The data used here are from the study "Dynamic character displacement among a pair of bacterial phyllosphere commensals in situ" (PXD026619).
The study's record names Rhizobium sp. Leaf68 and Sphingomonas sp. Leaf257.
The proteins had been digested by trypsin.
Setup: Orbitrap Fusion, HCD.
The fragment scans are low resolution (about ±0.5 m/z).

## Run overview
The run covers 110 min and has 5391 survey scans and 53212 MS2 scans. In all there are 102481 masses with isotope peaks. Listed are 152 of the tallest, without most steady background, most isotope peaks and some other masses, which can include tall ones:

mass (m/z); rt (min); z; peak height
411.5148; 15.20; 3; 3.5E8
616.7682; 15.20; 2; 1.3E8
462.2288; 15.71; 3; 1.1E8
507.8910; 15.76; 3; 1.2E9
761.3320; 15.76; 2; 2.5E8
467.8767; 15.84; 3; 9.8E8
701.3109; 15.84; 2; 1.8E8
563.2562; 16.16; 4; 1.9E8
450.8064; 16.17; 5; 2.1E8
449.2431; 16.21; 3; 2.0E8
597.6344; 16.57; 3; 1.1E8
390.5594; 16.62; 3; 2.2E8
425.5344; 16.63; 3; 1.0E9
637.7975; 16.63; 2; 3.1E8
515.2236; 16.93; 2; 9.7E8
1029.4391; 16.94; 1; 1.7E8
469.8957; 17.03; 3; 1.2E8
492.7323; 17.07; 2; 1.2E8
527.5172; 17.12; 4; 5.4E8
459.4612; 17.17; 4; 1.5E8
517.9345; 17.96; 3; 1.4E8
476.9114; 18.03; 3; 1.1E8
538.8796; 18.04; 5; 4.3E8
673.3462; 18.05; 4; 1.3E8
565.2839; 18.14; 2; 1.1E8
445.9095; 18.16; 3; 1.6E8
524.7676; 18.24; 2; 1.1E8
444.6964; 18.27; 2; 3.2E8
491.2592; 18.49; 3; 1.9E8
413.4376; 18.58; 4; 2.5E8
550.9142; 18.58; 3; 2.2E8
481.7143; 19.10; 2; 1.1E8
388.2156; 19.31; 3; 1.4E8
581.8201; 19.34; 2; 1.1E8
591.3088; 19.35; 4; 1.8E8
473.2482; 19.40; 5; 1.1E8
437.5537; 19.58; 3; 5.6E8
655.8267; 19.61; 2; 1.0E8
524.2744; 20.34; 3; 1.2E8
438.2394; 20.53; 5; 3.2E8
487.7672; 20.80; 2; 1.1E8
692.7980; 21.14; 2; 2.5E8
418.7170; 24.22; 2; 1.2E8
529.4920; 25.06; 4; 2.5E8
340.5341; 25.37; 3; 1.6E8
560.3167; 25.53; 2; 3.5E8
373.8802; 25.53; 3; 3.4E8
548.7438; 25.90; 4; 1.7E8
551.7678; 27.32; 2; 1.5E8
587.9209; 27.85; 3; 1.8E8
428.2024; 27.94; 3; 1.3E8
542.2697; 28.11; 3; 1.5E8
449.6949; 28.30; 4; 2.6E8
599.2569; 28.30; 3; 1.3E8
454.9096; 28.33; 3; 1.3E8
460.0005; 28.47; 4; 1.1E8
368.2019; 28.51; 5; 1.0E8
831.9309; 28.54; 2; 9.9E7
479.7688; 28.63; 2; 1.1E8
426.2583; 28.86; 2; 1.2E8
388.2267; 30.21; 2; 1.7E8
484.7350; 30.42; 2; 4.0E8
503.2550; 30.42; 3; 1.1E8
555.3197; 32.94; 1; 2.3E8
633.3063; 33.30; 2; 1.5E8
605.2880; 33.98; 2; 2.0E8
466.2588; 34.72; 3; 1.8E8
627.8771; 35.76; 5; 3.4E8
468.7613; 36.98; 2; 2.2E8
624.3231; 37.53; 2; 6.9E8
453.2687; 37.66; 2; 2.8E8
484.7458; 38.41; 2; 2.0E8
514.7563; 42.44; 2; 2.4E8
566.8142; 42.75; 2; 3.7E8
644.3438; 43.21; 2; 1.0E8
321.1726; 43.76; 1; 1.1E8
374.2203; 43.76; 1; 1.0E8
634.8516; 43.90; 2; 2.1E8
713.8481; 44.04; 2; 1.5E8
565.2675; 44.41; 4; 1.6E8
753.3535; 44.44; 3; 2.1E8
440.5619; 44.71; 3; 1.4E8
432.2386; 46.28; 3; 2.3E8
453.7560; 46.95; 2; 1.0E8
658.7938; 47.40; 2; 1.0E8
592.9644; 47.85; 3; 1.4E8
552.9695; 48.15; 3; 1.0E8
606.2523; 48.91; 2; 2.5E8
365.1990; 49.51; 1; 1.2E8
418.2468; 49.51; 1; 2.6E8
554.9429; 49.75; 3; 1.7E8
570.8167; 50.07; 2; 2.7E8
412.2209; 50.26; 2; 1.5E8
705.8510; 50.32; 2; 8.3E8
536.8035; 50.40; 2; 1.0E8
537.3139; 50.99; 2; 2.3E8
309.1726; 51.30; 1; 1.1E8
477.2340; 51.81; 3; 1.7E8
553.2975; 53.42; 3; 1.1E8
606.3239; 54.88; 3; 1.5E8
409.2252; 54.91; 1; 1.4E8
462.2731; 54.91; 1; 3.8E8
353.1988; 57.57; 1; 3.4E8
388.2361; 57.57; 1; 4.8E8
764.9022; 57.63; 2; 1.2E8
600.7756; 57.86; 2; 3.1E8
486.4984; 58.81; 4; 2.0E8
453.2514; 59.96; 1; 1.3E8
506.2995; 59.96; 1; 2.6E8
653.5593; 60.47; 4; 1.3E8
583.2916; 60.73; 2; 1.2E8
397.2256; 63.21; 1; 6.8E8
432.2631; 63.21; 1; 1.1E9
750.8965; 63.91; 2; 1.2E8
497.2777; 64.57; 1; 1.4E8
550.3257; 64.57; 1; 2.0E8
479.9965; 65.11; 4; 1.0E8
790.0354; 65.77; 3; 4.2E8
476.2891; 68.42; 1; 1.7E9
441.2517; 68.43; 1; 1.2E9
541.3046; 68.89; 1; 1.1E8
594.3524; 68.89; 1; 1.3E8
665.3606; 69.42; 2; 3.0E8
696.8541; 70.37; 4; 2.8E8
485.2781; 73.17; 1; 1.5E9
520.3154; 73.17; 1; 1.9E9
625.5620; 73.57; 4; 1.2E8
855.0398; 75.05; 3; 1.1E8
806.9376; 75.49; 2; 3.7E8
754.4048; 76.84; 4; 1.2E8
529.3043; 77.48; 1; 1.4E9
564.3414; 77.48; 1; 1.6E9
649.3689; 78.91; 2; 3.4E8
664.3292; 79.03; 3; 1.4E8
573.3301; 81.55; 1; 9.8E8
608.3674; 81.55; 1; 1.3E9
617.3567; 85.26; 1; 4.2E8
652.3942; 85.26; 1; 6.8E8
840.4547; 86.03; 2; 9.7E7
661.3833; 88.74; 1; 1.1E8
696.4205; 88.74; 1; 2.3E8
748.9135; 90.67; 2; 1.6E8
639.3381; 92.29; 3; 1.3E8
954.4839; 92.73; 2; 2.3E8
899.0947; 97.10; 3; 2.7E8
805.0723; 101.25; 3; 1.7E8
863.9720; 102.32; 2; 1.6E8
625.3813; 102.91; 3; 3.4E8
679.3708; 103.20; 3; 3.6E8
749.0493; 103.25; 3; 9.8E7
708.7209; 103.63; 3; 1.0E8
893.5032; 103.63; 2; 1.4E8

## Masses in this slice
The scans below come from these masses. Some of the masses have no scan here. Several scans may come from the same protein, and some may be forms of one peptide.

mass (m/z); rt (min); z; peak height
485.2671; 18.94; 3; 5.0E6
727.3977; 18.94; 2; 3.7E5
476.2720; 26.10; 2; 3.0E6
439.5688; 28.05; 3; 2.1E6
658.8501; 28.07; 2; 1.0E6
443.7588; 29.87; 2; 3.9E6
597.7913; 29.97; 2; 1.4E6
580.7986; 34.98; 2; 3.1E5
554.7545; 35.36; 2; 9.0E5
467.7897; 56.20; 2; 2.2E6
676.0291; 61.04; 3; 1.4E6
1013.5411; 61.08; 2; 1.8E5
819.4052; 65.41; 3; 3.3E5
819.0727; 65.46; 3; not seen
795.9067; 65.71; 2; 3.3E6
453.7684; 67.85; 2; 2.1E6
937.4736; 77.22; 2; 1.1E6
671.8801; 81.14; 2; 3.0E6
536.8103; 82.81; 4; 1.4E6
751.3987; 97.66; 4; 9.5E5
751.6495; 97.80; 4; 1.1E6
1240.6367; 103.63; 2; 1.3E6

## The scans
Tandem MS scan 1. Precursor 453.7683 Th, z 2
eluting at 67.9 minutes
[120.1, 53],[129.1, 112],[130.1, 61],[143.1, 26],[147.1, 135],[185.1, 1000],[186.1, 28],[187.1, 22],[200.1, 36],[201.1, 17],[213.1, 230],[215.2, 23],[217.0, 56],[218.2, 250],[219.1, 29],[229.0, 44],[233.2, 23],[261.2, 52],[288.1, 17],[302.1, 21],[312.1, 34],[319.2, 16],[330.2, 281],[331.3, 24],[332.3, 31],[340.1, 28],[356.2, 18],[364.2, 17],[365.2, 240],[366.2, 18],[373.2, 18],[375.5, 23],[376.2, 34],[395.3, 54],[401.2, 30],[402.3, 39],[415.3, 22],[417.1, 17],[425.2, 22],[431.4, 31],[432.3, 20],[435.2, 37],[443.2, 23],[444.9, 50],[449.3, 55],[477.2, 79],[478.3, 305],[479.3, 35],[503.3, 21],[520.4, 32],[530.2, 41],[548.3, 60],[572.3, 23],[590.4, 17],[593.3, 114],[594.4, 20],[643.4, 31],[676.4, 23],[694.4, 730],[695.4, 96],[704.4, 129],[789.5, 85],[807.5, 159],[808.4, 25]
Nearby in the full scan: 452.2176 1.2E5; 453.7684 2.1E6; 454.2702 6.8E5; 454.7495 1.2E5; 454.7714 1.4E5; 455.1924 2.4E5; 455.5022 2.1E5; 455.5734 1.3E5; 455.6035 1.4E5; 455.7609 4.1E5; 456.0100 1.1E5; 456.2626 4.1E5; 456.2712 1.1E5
Peak identities:
147.1 → y1
218.2 → y2
365.2 → y3
478.3 → y4
593.3 → y5
694.4 → y6
807.5 → y7
213.1 → b2
129.1 → y1-H2O
676.4 → y6-H2O
789.5 → y7-H2O
185.1 → a2
401.2 → a4
120.1 → imm(F)
366.2 → y3 iso1
479.3 → y4 iso1
594.4 → y5 iso1
695.4 → y6 iso1
808.4 → y7 iso1
Proposed sequence: VLTDLFAK
Estimated confidence: 99%
From: Inositol-3-phosphate synthase (HKX05_19245, A0A147HSE4, Sphingomonas sanguinis)

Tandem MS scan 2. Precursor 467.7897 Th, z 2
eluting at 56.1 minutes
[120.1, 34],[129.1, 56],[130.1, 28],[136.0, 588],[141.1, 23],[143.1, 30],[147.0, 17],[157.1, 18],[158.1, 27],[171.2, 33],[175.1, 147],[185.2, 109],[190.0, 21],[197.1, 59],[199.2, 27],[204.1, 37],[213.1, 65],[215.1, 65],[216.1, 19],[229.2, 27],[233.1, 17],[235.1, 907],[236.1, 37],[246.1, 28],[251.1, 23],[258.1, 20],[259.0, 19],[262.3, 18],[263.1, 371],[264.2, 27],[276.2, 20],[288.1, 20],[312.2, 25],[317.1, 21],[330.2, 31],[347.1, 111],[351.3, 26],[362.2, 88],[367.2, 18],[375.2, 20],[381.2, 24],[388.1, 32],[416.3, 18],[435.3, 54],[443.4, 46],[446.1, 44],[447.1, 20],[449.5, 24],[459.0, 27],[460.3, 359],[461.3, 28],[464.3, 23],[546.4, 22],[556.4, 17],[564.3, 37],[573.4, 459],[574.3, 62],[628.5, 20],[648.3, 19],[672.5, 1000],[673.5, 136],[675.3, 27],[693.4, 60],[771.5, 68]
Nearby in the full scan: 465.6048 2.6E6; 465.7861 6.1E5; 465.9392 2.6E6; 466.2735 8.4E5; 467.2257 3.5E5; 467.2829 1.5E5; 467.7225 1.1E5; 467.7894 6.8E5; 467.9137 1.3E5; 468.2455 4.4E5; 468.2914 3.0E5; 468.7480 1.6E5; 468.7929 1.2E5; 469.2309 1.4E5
Peak identities:
175.1 → y1
246.1 → y2
347.1 → y3
460.3 → y4
573.4 → y5
672.5 → y6
771.5 → y7
263.1 → b2
362.2 → b3
158.1 → y1-NH3
229.2 → y2-NH3
330.2 → y3-NH3
235.1 → a2
461.3 → y4 iso1
574.3 → y5 iso1
673.5 → y6 iso1
Proposed sequence: YVVILTAR
Estimated confidence: 99%
From: PhzF family phenazine biosynthesis protein (HKX05_08965, A0A7Y7UQE2, Sphingomonas sanguinis)

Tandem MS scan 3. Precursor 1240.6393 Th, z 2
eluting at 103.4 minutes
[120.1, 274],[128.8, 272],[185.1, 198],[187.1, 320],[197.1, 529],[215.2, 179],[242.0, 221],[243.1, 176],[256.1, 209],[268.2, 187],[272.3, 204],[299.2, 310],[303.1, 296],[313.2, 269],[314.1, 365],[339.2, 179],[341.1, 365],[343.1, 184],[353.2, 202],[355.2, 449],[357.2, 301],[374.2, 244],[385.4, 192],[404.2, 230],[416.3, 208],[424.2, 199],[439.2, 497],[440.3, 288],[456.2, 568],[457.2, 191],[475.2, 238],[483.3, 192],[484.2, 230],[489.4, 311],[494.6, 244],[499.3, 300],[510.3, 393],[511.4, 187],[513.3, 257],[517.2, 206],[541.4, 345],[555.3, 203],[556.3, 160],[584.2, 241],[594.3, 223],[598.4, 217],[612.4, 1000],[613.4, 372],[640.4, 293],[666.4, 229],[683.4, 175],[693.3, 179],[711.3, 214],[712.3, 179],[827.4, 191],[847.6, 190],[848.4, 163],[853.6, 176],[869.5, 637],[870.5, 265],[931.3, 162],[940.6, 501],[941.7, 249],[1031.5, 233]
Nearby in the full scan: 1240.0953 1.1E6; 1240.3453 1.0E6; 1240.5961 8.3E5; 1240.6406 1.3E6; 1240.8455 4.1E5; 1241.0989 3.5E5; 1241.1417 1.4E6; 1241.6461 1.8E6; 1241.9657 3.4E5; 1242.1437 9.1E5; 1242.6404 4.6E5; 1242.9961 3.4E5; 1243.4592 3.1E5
Peak identities:
439.2 → y3
869.5 → y7
940.6 → y8
256.1 → b3
385.4 → b4
456.2 → b5
555.3 → b6
612.4 → b7
711.3 → b8
594.3 → b7-H2O
693.3 → b8-H2O
683.4 → a8
584.2 → y4-H2O or a7
120.1 → imm(F)
457.2 → b5 iso1
613.4 → b7 iso1
870.5 → y7 iso1
941.7 → y8 iso1
Proposed sequence: AALEAVGVPFDEQ(deam)LVAPGLYTYR
Estimated confidence: 80%
Lower-ranked matches: none of these (20%)
From: LacI family DNA-binding transcriptional regulator (N4G62_09520, A0ABU5LRD6, Sphingomonas sanguinis), if the peptide is right

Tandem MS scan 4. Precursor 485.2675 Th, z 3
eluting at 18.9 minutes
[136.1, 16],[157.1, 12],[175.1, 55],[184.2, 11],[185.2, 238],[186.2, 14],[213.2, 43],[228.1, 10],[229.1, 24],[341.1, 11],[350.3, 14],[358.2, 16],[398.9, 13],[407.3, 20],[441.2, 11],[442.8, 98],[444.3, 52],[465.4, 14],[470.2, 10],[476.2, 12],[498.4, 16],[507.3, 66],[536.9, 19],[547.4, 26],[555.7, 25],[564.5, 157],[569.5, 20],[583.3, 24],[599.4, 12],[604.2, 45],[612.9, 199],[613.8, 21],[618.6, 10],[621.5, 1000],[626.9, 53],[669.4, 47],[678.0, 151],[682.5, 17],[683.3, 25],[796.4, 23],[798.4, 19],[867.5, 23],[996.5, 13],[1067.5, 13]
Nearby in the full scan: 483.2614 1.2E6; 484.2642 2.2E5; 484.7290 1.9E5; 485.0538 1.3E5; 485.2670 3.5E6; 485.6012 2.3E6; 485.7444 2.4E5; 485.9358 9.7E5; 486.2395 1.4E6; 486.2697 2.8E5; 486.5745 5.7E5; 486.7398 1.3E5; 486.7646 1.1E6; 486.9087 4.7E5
Peak identities:
175.1 → y1
444.3 → y4
442.8 → y8^2+
507.3 → y9^2+
564.5 → y10^2+
621.5 → y11^2+
678.0 → y12^2+
213.2 → b2
583.3 → y5-NH3
796.4 → y7-NH3
867.5 → y8-NH3
185.2 → a2
Proposed sequence: VINNEANVRPATR
Estimated confidence: 99%
From: LacI family DNA-binding transcriptional regulator (N4G62_09520, A0ABU5LRD6, Sphingomonas sanguinis)

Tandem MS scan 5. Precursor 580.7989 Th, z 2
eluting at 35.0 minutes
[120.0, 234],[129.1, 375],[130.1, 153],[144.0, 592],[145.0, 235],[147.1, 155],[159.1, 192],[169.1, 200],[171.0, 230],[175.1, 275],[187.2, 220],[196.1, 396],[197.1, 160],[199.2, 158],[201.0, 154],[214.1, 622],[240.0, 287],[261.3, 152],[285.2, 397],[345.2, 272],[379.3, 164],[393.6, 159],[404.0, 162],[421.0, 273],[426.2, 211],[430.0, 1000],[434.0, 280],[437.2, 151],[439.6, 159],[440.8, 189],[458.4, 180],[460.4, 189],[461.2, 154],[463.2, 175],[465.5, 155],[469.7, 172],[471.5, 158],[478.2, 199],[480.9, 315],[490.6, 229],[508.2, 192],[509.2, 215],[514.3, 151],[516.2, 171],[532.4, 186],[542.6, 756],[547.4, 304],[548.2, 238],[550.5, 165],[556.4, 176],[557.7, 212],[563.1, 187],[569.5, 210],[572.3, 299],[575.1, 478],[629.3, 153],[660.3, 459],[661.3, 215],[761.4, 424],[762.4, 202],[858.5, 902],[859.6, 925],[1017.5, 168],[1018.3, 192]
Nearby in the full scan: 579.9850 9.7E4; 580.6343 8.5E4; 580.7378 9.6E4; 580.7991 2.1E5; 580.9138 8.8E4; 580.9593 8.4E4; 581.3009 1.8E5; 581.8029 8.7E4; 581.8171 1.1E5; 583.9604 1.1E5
Peak identities:
175.1 → y1
345.2 → y3
547.4 → y5
660.3 → y6
761.4 → y7
858.5 → y8
430.0 → y8^2+
145.0 → b2
214.1 → b3-H2O
285.2 → b4-H2O
661.3 → y6 iso1
762.4 → y7 iso1
Proposed sequence: GSSAPTISDVAR
Estimated confidence: 99%
From: LacI family DNA-binding transcriptional regulator (N4G62_09520, A0ABU5LRD6, Sphingomonas sanguinis)

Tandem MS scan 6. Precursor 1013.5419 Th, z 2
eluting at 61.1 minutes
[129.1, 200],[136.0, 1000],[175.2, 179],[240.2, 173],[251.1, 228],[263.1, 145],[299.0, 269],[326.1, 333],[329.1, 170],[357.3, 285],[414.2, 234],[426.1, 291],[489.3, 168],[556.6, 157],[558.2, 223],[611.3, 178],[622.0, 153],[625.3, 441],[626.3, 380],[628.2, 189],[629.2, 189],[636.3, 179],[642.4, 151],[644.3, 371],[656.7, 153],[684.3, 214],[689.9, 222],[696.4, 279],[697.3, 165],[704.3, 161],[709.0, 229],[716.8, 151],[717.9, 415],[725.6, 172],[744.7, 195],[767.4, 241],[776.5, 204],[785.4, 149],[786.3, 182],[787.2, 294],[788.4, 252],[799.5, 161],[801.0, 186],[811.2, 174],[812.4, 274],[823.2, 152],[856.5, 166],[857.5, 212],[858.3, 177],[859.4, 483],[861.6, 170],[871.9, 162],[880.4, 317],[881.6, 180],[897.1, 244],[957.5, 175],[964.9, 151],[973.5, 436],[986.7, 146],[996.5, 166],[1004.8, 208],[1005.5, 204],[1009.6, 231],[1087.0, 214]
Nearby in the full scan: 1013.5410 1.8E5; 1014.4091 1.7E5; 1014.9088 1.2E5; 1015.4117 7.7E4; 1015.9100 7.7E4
Peak identities:
175.2 → y1
414.2 → y4
625.3 → y6
696.4 → y7
859.4 → y8
973.5 → y9
357.3 → b3
628.2 → b6
812.4 → b8
611.3 → b6-NH3
329.1 → a3
136.0 → imm(Y)
697.3 → y7 iso1
Proposed sequence: EKVEAAIAQLNYAPNPAAR
Estimated confidence: 99%
From: LacI family DNA-binding transcriptional regulator (N4G62_09520, A0ABU5LRD6, Sphingomonas sanguinis)

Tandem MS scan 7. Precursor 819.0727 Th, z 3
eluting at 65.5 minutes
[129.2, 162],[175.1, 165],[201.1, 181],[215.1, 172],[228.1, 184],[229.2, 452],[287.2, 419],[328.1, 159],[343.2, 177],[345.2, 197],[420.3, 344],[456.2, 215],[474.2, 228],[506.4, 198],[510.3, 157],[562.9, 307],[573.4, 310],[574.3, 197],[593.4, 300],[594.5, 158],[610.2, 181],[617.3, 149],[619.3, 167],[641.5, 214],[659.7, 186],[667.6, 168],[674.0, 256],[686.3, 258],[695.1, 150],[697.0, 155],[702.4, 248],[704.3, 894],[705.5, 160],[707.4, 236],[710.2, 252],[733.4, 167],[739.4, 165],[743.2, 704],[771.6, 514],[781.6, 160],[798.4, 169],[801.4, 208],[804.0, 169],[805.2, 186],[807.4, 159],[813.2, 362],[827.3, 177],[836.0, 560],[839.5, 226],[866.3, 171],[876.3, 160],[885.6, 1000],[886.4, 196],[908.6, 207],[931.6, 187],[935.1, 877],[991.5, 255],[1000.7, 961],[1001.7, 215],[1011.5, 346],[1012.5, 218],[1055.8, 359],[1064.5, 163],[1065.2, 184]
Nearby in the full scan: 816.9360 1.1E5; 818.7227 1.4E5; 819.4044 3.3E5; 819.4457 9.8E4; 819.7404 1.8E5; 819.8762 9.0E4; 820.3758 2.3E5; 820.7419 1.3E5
Peak identities:
175.1 → y1
345.2 → y3
474.2 → y4
573.4 → y5
287.2 → y5^2+
702.4 → y6
839.5 → y7
420.3 → y7^2+
1011.5 → y9
506.4 → y9^2+
562.9 → y10^2+
707.4 → y12^2+
771.6 → y13^2+
836.0 → y14^2+
885.6 → y15^2+
935.1 → y16^2+
1000.7 → y17^2+
667.6 → y17^3+
1064.5 → y18^2+
743.2 → y19^3+
229.2 → b2
456.2 → b4
686.3 → b6
228.1 → y2-H2O
201.1 → a2
991.5 → b17^2+ or y17-H2O^2+
813.2 → precursor-H2O^3+
1012.5 → y9 iso1
Proposed sequence: LDVQMVVEKC(cam)EIGDHEVEVAR
Estimated confidence: 99%
From: LacI family DNA-binding transcriptional regulator (N4G62_09520, A0ABU5LRD6, Sphingomonas sanguinis)

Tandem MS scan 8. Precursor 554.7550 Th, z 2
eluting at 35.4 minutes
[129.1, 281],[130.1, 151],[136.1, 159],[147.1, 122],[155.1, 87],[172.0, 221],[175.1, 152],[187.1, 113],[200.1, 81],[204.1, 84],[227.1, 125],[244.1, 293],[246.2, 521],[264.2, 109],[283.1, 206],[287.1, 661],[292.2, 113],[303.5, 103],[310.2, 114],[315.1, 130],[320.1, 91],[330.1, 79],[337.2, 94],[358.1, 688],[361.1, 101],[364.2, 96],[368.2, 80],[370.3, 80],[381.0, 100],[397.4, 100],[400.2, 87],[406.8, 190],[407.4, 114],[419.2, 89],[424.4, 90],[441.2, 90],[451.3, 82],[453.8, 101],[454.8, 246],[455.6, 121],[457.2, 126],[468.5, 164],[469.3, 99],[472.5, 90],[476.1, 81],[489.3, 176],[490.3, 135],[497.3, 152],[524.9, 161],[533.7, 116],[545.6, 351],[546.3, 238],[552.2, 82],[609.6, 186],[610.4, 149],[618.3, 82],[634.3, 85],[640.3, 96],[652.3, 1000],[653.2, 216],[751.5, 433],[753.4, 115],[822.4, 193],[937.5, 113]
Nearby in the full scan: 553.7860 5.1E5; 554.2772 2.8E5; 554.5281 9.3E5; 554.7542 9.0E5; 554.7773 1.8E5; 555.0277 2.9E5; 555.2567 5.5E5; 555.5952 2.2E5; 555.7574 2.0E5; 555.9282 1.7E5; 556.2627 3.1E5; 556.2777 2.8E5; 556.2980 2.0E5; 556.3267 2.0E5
Peak identities:
175.1 → y1
652.3 → y5
751.5 → y6
244.1 → b2
358.1 → b3
457.2 → b4
634.3 → y5-H2O
227.1 → b2-NH3
330.1 → a3
545.6 → precursor-H2O^2+
653.2 → y5 iso1
Proposed sequence: ENNVNDTFR
Estimated confidence: 65%
Lower-ranked matches: none of these (35%)
From: HipA-like kinase domain-containing protein (FHS25_000039, A0ABR6G014, Rhizobium laguerreae), if the peptide is right

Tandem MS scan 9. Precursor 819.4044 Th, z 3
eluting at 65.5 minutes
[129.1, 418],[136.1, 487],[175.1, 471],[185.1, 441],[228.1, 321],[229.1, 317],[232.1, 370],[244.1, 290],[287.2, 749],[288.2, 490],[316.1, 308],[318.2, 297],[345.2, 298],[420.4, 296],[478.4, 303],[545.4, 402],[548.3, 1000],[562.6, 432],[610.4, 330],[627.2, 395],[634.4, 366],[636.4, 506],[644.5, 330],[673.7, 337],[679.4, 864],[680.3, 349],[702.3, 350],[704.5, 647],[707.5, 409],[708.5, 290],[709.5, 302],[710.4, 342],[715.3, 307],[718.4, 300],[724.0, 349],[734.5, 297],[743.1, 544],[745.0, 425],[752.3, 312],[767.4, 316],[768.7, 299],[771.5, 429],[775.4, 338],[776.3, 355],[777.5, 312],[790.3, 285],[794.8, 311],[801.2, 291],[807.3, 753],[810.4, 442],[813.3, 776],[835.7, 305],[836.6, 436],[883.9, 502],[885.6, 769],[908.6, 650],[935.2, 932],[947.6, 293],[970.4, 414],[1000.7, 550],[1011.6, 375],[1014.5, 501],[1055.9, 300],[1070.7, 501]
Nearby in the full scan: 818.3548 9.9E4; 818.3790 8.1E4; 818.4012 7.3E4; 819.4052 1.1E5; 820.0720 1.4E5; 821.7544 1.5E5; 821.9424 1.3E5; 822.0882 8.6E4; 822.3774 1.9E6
Peak identities:
175.1 → y1
345.2 → y3
702.3 → y6
420.4 → y7^2+
1011.6 → y9
627.2 → y11^2+
707.5 → y12^2+
771.5 → y13^2+
835.7 → y14^2+
885.6 → y15^2+
935.2 → y16^2+
1000.7 → y17^2+
228.1 → y2-H2O
1055.9 → b18^2+ or y18-H2O^2+
813.3 → precursor-H2O^3+
Proposed sequence: LDVQMVVEKC(cam)EIGDHEVEVAR isolated at M+1
Estimated confidence: 99%
From: LacI family DNA-binding transcriptional regulator (N4G62_09520, A0ABU5LRD6, Sphingomonas sanguinis)

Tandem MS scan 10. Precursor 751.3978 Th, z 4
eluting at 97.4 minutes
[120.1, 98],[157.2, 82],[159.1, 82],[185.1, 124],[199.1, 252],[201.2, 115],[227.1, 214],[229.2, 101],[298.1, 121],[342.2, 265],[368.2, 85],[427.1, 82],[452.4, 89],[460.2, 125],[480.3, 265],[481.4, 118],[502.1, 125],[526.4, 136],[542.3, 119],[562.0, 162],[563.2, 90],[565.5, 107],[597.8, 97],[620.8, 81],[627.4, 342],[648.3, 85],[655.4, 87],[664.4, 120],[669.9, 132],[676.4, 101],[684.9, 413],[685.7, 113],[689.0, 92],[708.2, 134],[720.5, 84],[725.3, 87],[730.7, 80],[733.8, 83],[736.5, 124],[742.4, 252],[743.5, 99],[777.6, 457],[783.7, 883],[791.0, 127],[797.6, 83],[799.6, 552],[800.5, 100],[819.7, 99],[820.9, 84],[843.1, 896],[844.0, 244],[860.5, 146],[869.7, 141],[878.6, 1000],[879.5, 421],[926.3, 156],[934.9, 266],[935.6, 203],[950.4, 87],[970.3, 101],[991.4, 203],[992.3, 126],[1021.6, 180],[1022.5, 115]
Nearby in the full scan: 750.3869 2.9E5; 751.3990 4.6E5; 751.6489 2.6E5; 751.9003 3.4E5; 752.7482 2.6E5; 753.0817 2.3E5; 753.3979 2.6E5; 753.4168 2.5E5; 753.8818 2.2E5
Peak identities:
562.0 → y11^2+
684.9 → y13^2+
742.4 → y14^2+
799.6 → y15^2+
843.1 → y16^2+
878.6 → y17^2+
934.9 → y18^2+
991.4 → y19^2+
783.7 → y23^3+
227.1 → b2
342.2 → b3
526.4 → b5
655.4 → b6
950.4 → b9
1021.6 → b10
199.1 → a2
627.4 → y12^2+ or a6
1022.5 → b10 iso1
Proposed sequence: LLDLAEPPTAILASNDDMAAATVAVAHRR
Estimated confidence: 70%
Lower-ranked matches: LLDLAEPPTAIIASNDDMAAATVAVAHRR (30%)
Mass alone cannot separate the I and L versions.
From: LacI family DNA-binding transcriptional regulator (N4G62_09520, A0ABU5LRD6, Sphingomonas sanguinis)

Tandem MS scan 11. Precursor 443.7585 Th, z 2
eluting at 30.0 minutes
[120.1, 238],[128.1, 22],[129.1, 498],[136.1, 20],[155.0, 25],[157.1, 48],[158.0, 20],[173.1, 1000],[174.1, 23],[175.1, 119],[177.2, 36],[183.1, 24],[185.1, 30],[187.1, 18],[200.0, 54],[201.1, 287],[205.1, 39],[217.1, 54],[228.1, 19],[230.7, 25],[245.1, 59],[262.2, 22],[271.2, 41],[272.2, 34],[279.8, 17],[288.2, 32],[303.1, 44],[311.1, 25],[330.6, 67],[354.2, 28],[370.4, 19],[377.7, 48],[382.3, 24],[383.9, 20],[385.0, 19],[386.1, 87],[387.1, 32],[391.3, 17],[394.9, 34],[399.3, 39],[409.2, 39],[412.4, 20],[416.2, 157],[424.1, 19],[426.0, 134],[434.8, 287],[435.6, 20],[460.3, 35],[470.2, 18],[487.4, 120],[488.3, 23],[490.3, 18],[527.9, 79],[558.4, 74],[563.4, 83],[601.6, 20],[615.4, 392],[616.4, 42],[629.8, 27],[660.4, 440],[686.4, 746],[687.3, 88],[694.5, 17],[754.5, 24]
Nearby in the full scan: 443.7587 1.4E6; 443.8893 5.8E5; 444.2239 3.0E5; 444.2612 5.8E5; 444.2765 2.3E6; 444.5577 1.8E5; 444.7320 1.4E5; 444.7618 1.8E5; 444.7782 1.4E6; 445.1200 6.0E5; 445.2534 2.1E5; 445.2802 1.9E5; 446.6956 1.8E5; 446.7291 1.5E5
Peak identities:
175.1 → y1
288.2 → y2
416.2 → y3
487.4 → y4
558.4 → y5
615.4 → y6
686.4 → y7
201.1 → b2
272.2 → b3
157.1 → y1-H2O
271.2 → y2-NH3
399.3 → y3-NH3
183.1 → b2-H2O
311.1 → b4-H2O
382.3 → b5-H2O
173.1 → a2
434.8 → precursor-H2O^2+
488.3 → y4 iso1
616.4 → y6 iso1
687.3 → y7 iso1
Proposed sequence: SLAGAAQIR
Estimated confidence: 98%
From: LacI family DNA-binding transcriptional regulator (N4G62_09520, A0ABU5LRD6, Sphingomonas sanguinis)

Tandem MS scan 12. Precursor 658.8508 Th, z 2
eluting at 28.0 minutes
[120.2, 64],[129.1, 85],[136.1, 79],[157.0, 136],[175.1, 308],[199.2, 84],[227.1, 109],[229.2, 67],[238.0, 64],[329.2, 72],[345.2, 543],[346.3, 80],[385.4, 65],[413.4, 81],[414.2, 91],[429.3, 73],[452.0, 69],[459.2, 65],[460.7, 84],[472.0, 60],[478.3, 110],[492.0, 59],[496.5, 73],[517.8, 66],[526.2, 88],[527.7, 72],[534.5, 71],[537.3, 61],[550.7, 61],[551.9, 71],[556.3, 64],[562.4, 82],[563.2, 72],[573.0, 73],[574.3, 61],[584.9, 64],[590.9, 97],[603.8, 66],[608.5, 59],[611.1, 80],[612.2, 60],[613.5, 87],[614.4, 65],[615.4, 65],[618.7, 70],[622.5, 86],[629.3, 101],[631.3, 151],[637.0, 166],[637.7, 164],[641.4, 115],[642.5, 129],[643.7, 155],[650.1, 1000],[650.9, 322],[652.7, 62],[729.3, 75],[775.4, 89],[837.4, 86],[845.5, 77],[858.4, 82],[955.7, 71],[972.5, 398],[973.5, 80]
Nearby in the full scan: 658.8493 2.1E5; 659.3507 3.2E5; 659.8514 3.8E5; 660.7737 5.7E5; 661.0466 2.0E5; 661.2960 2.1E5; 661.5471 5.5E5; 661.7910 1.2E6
Relative to scan 5, this peptide measures about 156.10 Da heavier. Recurring here: scan 5's y1, y3 and y8.
Peak identities:
175.1 → y1
345.2 → y3
858.4 → y8
459.2 → b5
556.3 → b6
972.5 → b10
157.0 → y1-H2O
229.2 → y2-NH3
642.5 → y6-H2O
129.1 → a1
650.1 → precursor-H2O^2+
973.5 → b10 iso1
Proposed sequence: RGSSAPTISDVAR
Estimated confidence: 99%
From: LacI family DNA-binding transcriptional regulator (N4G62_09520, A0ABU5LRD6, Sphingomonas sanguinis)

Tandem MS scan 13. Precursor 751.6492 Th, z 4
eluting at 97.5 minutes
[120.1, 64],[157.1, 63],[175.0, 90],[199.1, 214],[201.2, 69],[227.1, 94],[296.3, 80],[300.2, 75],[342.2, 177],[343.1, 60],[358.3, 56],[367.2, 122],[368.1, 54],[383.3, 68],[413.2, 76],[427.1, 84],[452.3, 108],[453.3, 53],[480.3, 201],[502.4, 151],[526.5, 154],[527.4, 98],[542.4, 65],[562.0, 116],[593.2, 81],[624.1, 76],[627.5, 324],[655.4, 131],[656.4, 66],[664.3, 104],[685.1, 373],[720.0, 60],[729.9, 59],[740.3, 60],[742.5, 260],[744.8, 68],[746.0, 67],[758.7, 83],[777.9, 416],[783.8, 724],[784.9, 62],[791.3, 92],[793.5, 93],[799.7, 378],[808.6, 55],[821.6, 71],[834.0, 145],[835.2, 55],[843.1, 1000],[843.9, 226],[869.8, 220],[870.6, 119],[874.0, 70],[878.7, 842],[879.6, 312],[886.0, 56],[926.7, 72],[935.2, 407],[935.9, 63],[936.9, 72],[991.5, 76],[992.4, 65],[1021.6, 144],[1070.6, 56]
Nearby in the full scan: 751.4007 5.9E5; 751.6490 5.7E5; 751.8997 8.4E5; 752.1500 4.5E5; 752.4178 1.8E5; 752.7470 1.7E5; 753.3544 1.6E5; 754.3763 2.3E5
Peak identities:
175.0 → y1
808.6 → y7
562.0 → y11^2+
627.5 → y12^2+
742.5 → y14^2+
799.7 → y15^2+
843.1 → y16^2+
878.7 → y17^2+
935.2 → y18^2+
991.5 → y19^2+
783.8 → y23^3+
227.1 → b2
342.2 → b3
655.4 → b6
1021.6 → b10
157.1 → y1-H2O
834.0 → y16-H2O^2+
199.1 → a2
526.5 → y10^2+ or b5
685.1 → y20^3+ or y13^2+
656.4 → b6 iso1
Proposed sequence: LLDLAEPPTAILASNDDMAAATVAVAHRR isolated at M+1
Estimated confidence: 99%
From: LacI family DNA-binding transcriptional regulator (N4G62_09520, A0ABU5LRD6, Sphingomonas sanguinis)

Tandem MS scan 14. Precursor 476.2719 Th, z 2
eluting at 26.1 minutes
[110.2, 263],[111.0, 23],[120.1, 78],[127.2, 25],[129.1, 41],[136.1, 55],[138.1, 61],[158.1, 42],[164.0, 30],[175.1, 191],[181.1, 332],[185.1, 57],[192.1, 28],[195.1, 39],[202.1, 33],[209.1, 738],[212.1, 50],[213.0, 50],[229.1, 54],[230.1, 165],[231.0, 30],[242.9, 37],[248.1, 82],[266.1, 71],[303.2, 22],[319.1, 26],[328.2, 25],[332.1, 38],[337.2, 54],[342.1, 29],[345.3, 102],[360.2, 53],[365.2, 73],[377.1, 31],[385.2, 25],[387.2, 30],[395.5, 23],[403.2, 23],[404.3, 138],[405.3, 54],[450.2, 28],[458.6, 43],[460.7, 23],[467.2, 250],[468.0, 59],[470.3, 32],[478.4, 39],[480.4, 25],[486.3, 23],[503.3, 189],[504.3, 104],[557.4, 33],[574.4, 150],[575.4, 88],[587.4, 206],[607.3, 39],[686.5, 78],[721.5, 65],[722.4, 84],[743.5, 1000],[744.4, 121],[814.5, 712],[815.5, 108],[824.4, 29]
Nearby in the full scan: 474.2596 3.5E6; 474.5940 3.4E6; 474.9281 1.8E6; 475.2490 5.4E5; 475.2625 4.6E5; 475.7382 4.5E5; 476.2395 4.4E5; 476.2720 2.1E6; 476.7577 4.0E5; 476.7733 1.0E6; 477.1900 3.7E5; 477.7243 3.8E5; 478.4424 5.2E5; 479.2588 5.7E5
Peak identities:
175.1 → y1
345.3 → y3
587.4 → y5
686.5 → y6
743.5 → y7
814.5 → y8
209.1 → b2
266.1 → b3
365.2 → b4
478.4 → b5
607.3 → b6
328.2 → y3-NH3
248.1 → b3-H2O
181.1 → a2
337.2 → a4
467.2 → precursor-H2O^2+
744.4 → y7 iso1
815.5 → y8 iso1
Proposed sequence: HAGVLEVAR
Estimated confidence: 99%
From: PhzF family phenazine biosynthesis protein (HKX05_08965, A0A7Y7UQE2, Sphingomonas sanguinis)

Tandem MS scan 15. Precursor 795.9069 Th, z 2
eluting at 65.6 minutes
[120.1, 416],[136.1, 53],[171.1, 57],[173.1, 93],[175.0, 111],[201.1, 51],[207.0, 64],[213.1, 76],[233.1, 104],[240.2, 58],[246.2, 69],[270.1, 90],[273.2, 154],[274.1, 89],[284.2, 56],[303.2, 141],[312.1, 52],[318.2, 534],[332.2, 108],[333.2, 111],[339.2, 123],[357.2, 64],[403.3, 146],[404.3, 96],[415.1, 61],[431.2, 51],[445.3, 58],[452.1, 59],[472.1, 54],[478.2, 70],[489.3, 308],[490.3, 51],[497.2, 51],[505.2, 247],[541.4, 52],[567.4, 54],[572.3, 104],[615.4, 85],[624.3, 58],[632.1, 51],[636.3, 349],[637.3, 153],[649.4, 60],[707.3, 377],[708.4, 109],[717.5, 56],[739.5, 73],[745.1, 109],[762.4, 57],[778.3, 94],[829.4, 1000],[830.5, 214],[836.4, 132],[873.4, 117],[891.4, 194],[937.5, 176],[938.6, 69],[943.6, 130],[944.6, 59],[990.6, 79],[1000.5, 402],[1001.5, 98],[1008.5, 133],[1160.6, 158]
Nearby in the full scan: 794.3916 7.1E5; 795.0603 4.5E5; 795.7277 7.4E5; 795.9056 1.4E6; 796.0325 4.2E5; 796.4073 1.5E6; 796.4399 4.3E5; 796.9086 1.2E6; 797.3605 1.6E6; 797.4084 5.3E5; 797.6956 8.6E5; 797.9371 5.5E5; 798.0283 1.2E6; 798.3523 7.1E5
Peak identities:
175.0 → y1
246.2 → y2
333.2 → y3
505.2 → y5
829.4 → y8
415.1 → y8^2+
943.6 → y9
472.1 → y9^2+
1000.5 → y10
1160.6 → y11
739.5 → y14^2+
171.1 → b2
318.2 → b3
431.2 → b4
762.4 → b7
403.3 → a4
120.1 → imm(F)
830.5 → y8 iso1
944.6 → y9 iso1
1001.5 → y10 iso1
Proposed sequence: IGFIC(cam)GNPNLTASAR
Estimated confidence: 99%
From: LacI family DNA-binding transcriptional regulator (N4G62_09520, A0ABU5LRD6, Sphingomonas sanguinis)

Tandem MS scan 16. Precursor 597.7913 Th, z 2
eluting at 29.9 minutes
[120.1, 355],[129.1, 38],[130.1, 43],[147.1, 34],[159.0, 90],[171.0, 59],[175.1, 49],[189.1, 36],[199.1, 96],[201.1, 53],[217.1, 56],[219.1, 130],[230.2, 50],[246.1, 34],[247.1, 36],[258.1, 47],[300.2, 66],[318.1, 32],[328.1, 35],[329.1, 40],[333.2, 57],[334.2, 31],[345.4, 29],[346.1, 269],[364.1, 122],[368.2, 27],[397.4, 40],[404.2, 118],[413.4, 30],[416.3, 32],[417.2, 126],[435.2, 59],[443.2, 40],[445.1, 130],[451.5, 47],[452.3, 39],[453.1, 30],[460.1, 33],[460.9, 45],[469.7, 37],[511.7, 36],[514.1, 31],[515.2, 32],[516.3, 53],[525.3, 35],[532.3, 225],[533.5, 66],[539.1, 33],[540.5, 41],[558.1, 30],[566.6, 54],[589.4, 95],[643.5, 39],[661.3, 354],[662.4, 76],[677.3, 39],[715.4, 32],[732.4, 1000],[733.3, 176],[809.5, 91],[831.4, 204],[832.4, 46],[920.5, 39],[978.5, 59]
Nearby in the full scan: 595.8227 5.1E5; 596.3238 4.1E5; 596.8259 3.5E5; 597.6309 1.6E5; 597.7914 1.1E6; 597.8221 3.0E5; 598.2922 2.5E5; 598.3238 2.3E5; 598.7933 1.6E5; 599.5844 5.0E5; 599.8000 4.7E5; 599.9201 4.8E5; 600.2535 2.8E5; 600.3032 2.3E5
Peak identities:
175.1 → y1
246.1 → y2
333.2 → y3
404.2 → y4
532.3 → y5
661.3 → y6
732.4 → y7
831.4 → y8
978.5 → y9
217.1 → b2
364.1 → b3
515.2 → y5-NH3
715.4 → y7-NH3
199.1 → b2-H2O
346.1 → b3-H2O
445.1 → b4-H2O
516.3 → b5-H2O
189.1 → a2
435.2 → a4
120.1 → imm(F)
533.5 → y5 iso1
662.4 → y6 iso1
733.3 → y7 iso1
832.4 → y8 iso1
Proposed sequence: ESFVAEQASAR
Estimated confidence: 99%
From: a variant or close relative of PhzF family phenazine biosynthesis protein (HKX05_08965, A0A7Y7UQE2, Sphingomonas sanguinis)

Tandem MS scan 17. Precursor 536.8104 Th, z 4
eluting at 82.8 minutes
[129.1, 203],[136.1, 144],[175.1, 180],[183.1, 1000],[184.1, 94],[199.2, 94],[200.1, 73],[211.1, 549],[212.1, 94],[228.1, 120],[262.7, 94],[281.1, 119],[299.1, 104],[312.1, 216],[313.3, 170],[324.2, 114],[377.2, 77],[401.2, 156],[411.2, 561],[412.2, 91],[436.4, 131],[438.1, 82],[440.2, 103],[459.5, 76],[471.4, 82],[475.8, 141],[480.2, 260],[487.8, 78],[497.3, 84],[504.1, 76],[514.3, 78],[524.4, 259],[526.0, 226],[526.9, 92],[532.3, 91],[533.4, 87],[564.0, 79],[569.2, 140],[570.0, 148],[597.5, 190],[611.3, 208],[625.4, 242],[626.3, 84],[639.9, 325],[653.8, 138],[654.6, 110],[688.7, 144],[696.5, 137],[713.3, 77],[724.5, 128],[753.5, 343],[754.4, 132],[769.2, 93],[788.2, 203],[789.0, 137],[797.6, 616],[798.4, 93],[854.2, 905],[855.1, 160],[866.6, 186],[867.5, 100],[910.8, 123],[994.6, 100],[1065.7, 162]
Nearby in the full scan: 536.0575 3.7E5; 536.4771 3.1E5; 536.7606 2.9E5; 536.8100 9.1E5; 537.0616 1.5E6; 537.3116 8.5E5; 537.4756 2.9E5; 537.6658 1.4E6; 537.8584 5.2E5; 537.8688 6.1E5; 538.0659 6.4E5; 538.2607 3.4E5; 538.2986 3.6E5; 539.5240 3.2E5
Peak identities:
175.1 → y1
312.1 → y2
411.2 → y3
524.4 → y4
262.7 → y4^2+
625.4 → y5
696.5 → y6
753.5 → y7
377.2 → y7^2+
866.6 → y8
994.6 → y9
1065.7 → y10
597.5 → y11^2+
769.2 → y14^2+
797.6 → y15^2+
854.2 → y16^2+
570.0 → y16^3+
910.8 → y17^2+
129.1 → b2
228.1 → b3
639.9 → b13^2+
412.2 → y3 iso1
626.3 → y5 iso1
754.4 → y7 iso1
Proposed sequence: AGVPIIGDDIKAQLGATIVHR
Estimated confidence: 99%
From: Inositol-3-phosphate synthase (HKX05_19245, A0A147HSE4, Sphingomonas sanguinis)

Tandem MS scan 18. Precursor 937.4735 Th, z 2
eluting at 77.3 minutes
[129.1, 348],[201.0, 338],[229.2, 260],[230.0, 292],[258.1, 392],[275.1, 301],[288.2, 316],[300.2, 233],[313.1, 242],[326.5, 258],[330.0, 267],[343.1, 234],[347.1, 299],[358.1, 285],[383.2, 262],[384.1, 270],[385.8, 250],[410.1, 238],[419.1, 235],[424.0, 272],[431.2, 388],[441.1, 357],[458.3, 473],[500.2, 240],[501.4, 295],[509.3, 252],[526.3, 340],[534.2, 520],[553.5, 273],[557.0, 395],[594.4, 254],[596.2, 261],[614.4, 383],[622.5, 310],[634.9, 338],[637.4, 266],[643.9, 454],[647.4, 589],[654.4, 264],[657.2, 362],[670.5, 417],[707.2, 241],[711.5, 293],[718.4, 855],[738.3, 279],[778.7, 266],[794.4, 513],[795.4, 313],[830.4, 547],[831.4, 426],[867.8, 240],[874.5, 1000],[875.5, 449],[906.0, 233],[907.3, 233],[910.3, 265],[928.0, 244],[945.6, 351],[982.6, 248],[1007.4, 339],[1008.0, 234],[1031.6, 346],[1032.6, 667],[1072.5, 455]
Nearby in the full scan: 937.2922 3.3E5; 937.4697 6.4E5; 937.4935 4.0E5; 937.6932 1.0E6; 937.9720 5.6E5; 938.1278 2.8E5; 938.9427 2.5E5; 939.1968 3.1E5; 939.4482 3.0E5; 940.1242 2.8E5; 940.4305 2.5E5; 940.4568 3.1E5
Peak identities:
288.2 → y2
534.2 → y4
647.4 → y5
718.4 → y6
874.5 → y8
945.6 → y9
1032.6 → y10
622.5 → y12^2+
201.0 → b2
300.2 → b3
526.3 → b5-H2O
875.5 → y8 iso1
Proposed sequence: LSVEDSPNSAGVAIDMIR
Estimated confidence: 99%
From: Inositol-3-phosphate synthase (HKX05_19245, A0A147HSE4, Sphingomonas sanguinis)

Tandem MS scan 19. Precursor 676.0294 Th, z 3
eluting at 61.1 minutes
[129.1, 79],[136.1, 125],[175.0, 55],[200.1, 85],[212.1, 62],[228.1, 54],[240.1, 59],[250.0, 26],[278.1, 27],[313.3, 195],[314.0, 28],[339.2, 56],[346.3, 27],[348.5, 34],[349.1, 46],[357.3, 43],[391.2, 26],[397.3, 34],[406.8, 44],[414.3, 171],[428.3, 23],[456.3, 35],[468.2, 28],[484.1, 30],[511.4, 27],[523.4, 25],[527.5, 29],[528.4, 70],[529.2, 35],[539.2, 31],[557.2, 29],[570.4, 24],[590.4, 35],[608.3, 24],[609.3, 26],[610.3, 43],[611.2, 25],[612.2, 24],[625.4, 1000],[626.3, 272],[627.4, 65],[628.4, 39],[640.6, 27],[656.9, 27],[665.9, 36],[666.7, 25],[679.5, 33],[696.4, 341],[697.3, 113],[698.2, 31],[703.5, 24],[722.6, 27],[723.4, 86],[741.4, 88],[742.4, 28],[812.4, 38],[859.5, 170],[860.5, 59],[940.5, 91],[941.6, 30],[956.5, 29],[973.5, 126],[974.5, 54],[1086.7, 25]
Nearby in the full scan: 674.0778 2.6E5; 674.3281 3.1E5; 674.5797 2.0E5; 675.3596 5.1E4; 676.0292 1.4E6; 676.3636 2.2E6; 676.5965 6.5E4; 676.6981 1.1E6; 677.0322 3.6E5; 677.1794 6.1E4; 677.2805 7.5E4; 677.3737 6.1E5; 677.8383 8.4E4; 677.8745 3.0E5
Same neutral mass as scan 6, in a different charge state and at about the same time. Shared peaks include scan 6's b3, b8, y1, y4, y6, y7, y8 and y9.
Peak identities:
175.0 → y1
414.3 → y4
528.4 → y5
625.4 → y6
313.3 → y6^2+
696.4 → y7
859.5 → y8
973.5 → y9
357.3 → b3
557.2 → b5
741.4 → b7
812.4 → b8
940.5 → b9
665.9 → b12^2+
228.1 → y2-H2O
240.1 → b2-H2O
339.2 → b3-H2O
468.2 → b4-H2O
539.2 → b5-H2O
610.3 → b6-H2O
723.4 → b7-H2O
136.1 → imm(Y)
626.3 → y6 iso1
697.3 → y7 iso1
742.4 → b7 iso1
860.5 → y8 iso1
941.6 → b9 iso1
974.5 → y9 iso1
Proposed sequence: EKVEAAIAQLNYAPNPAAR
Estimated confidence: 99%
From: LacI family DNA-binding transcriptional regulator (N4G62_09520, A0ABU5LRD6, Sphingomonas sanguinis)

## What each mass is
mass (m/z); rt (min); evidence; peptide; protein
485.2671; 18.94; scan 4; VINNEANVRPATR; LacI family DNA-binding transcriptional regulator (A0ABU5LRD6)
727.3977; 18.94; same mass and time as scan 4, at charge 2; VINNEANVRPATR; LacI family DNA-binding transcriptional regulator (A0ABU5LRD6)
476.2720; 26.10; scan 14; HAGVLEVAR; PhzF family phenazine biosynthesis protein (A0A7Y7UQE2)
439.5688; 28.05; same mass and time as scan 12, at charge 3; RGSSAPTISDVAR; LacI family DNA-binding transcriptional regulator (A0ABU5LRD6)
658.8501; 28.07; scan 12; RGSSAPTISDVAR; LacI family DNA-binding transcriptional regulator (A0ABU5LRD6)
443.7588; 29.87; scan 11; SLAGAAQIR; LacI family DNA-binding transcriptional regulator (A0ABU5LRD6)
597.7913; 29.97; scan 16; ESFVAEQASAR; a variant or close relative of PhzF family phenazine biosynthesis protein (A0A7Y7UQE2)
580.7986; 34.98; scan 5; GSSAPTISDVAR; LacI family DNA-binding transcriptional regulator (A0ABU5LRD6)
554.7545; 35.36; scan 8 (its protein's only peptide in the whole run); ENNVNDTFR (uncertain); HipA-like kinase domain-containing protein (A0ABR6G014), if the peptide is right (rests on one peptide)
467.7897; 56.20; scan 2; YVVILTAR; PhzF family phenazine biosynthesis protein (A0A7Y7UQE2)
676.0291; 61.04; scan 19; EKVEAAIAQLNYAPNPAAR; LacI family DNA-binding transcriptional regulator (A0ABU5LRD6)
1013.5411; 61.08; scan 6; EKVEAAIAQLNYAPNPAAR; LacI family DNA-binding transcriptional regulator (A0ABU5LRD6)
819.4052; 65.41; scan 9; LDVQMVVEKC(cam)EIGDHEVEVAR isolated at M+1; LacI family DNA-binding transcriptional regulator (A0ABU5LRD6)
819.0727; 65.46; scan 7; LDVQMVVEKC(cam)EIGDHEVEVAR; LacI family DNA-binding transcriptional regulator (A0ABU5LRD6)
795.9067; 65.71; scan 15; IGFIC(cam)GNPNLTASAR; LacI family DNA-binding transcriptional regulator (A0ABU5LRD6)
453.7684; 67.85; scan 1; VLTDLFAK; Inositol-3-phosphate synthase (A0A147HSE4)
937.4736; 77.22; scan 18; LSVEDSPNSAGVAIDMIR; Inositol-3-phosphate synthase (A0A147HSE4)
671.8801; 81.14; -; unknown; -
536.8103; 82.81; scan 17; AGVPIIGDDIKAQLGATIVHR; Inositol-3-phosphate synthase (A0A147HSE4)
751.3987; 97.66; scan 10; LLDLAEPPTAILASNDDMAAATVAVAHRR (I or L uncertain); LacI family DNA-binding transcriptional regulator (A0ABU5LRD6)
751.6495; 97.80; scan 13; LLDLAEPPTAILASNDDMAAATVAVAHRR isolated at M+1; LacI family DNA-binding transcriptional regulator (A0ABU5LRD6)
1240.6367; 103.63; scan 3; AALEAVGVPFDEQ(deam)LVAPGLYTYR (uncertain); LacI family DNA-binding transcriptional regulator (A0ABU5LRD6), if the peptide is right

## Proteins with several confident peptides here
- Scans 1, 17 and 18: 3 peptides of Inositol-3-phosphate synthase (HKX05_19245, A0A147HSE4, Sphingomonas sanguinis). These scans cover residues 184-212 and 301-318 of its 365 residues.
- Scans 2, 14 and 16: 3 peptides of PhzF family phenazine biosynthesis protein (HKX05_08965, A0A7Y7UQE2, Sphingomonas sanguinis) or of its close relatives.
- Scans 4, 5, 6, 7, 9, 10, 11, 12, 13, 15 and 19: 8 peptides of LacI family DNA-binding transcriptional regulator (N4G62_09520, A0ABU5LRD6, Sphingomonas sanguinis). These scans cover residues 8-20, 32-72, 99-119, 194-208 and 246-274 of its 355 residues. Scan 3 may belong here too.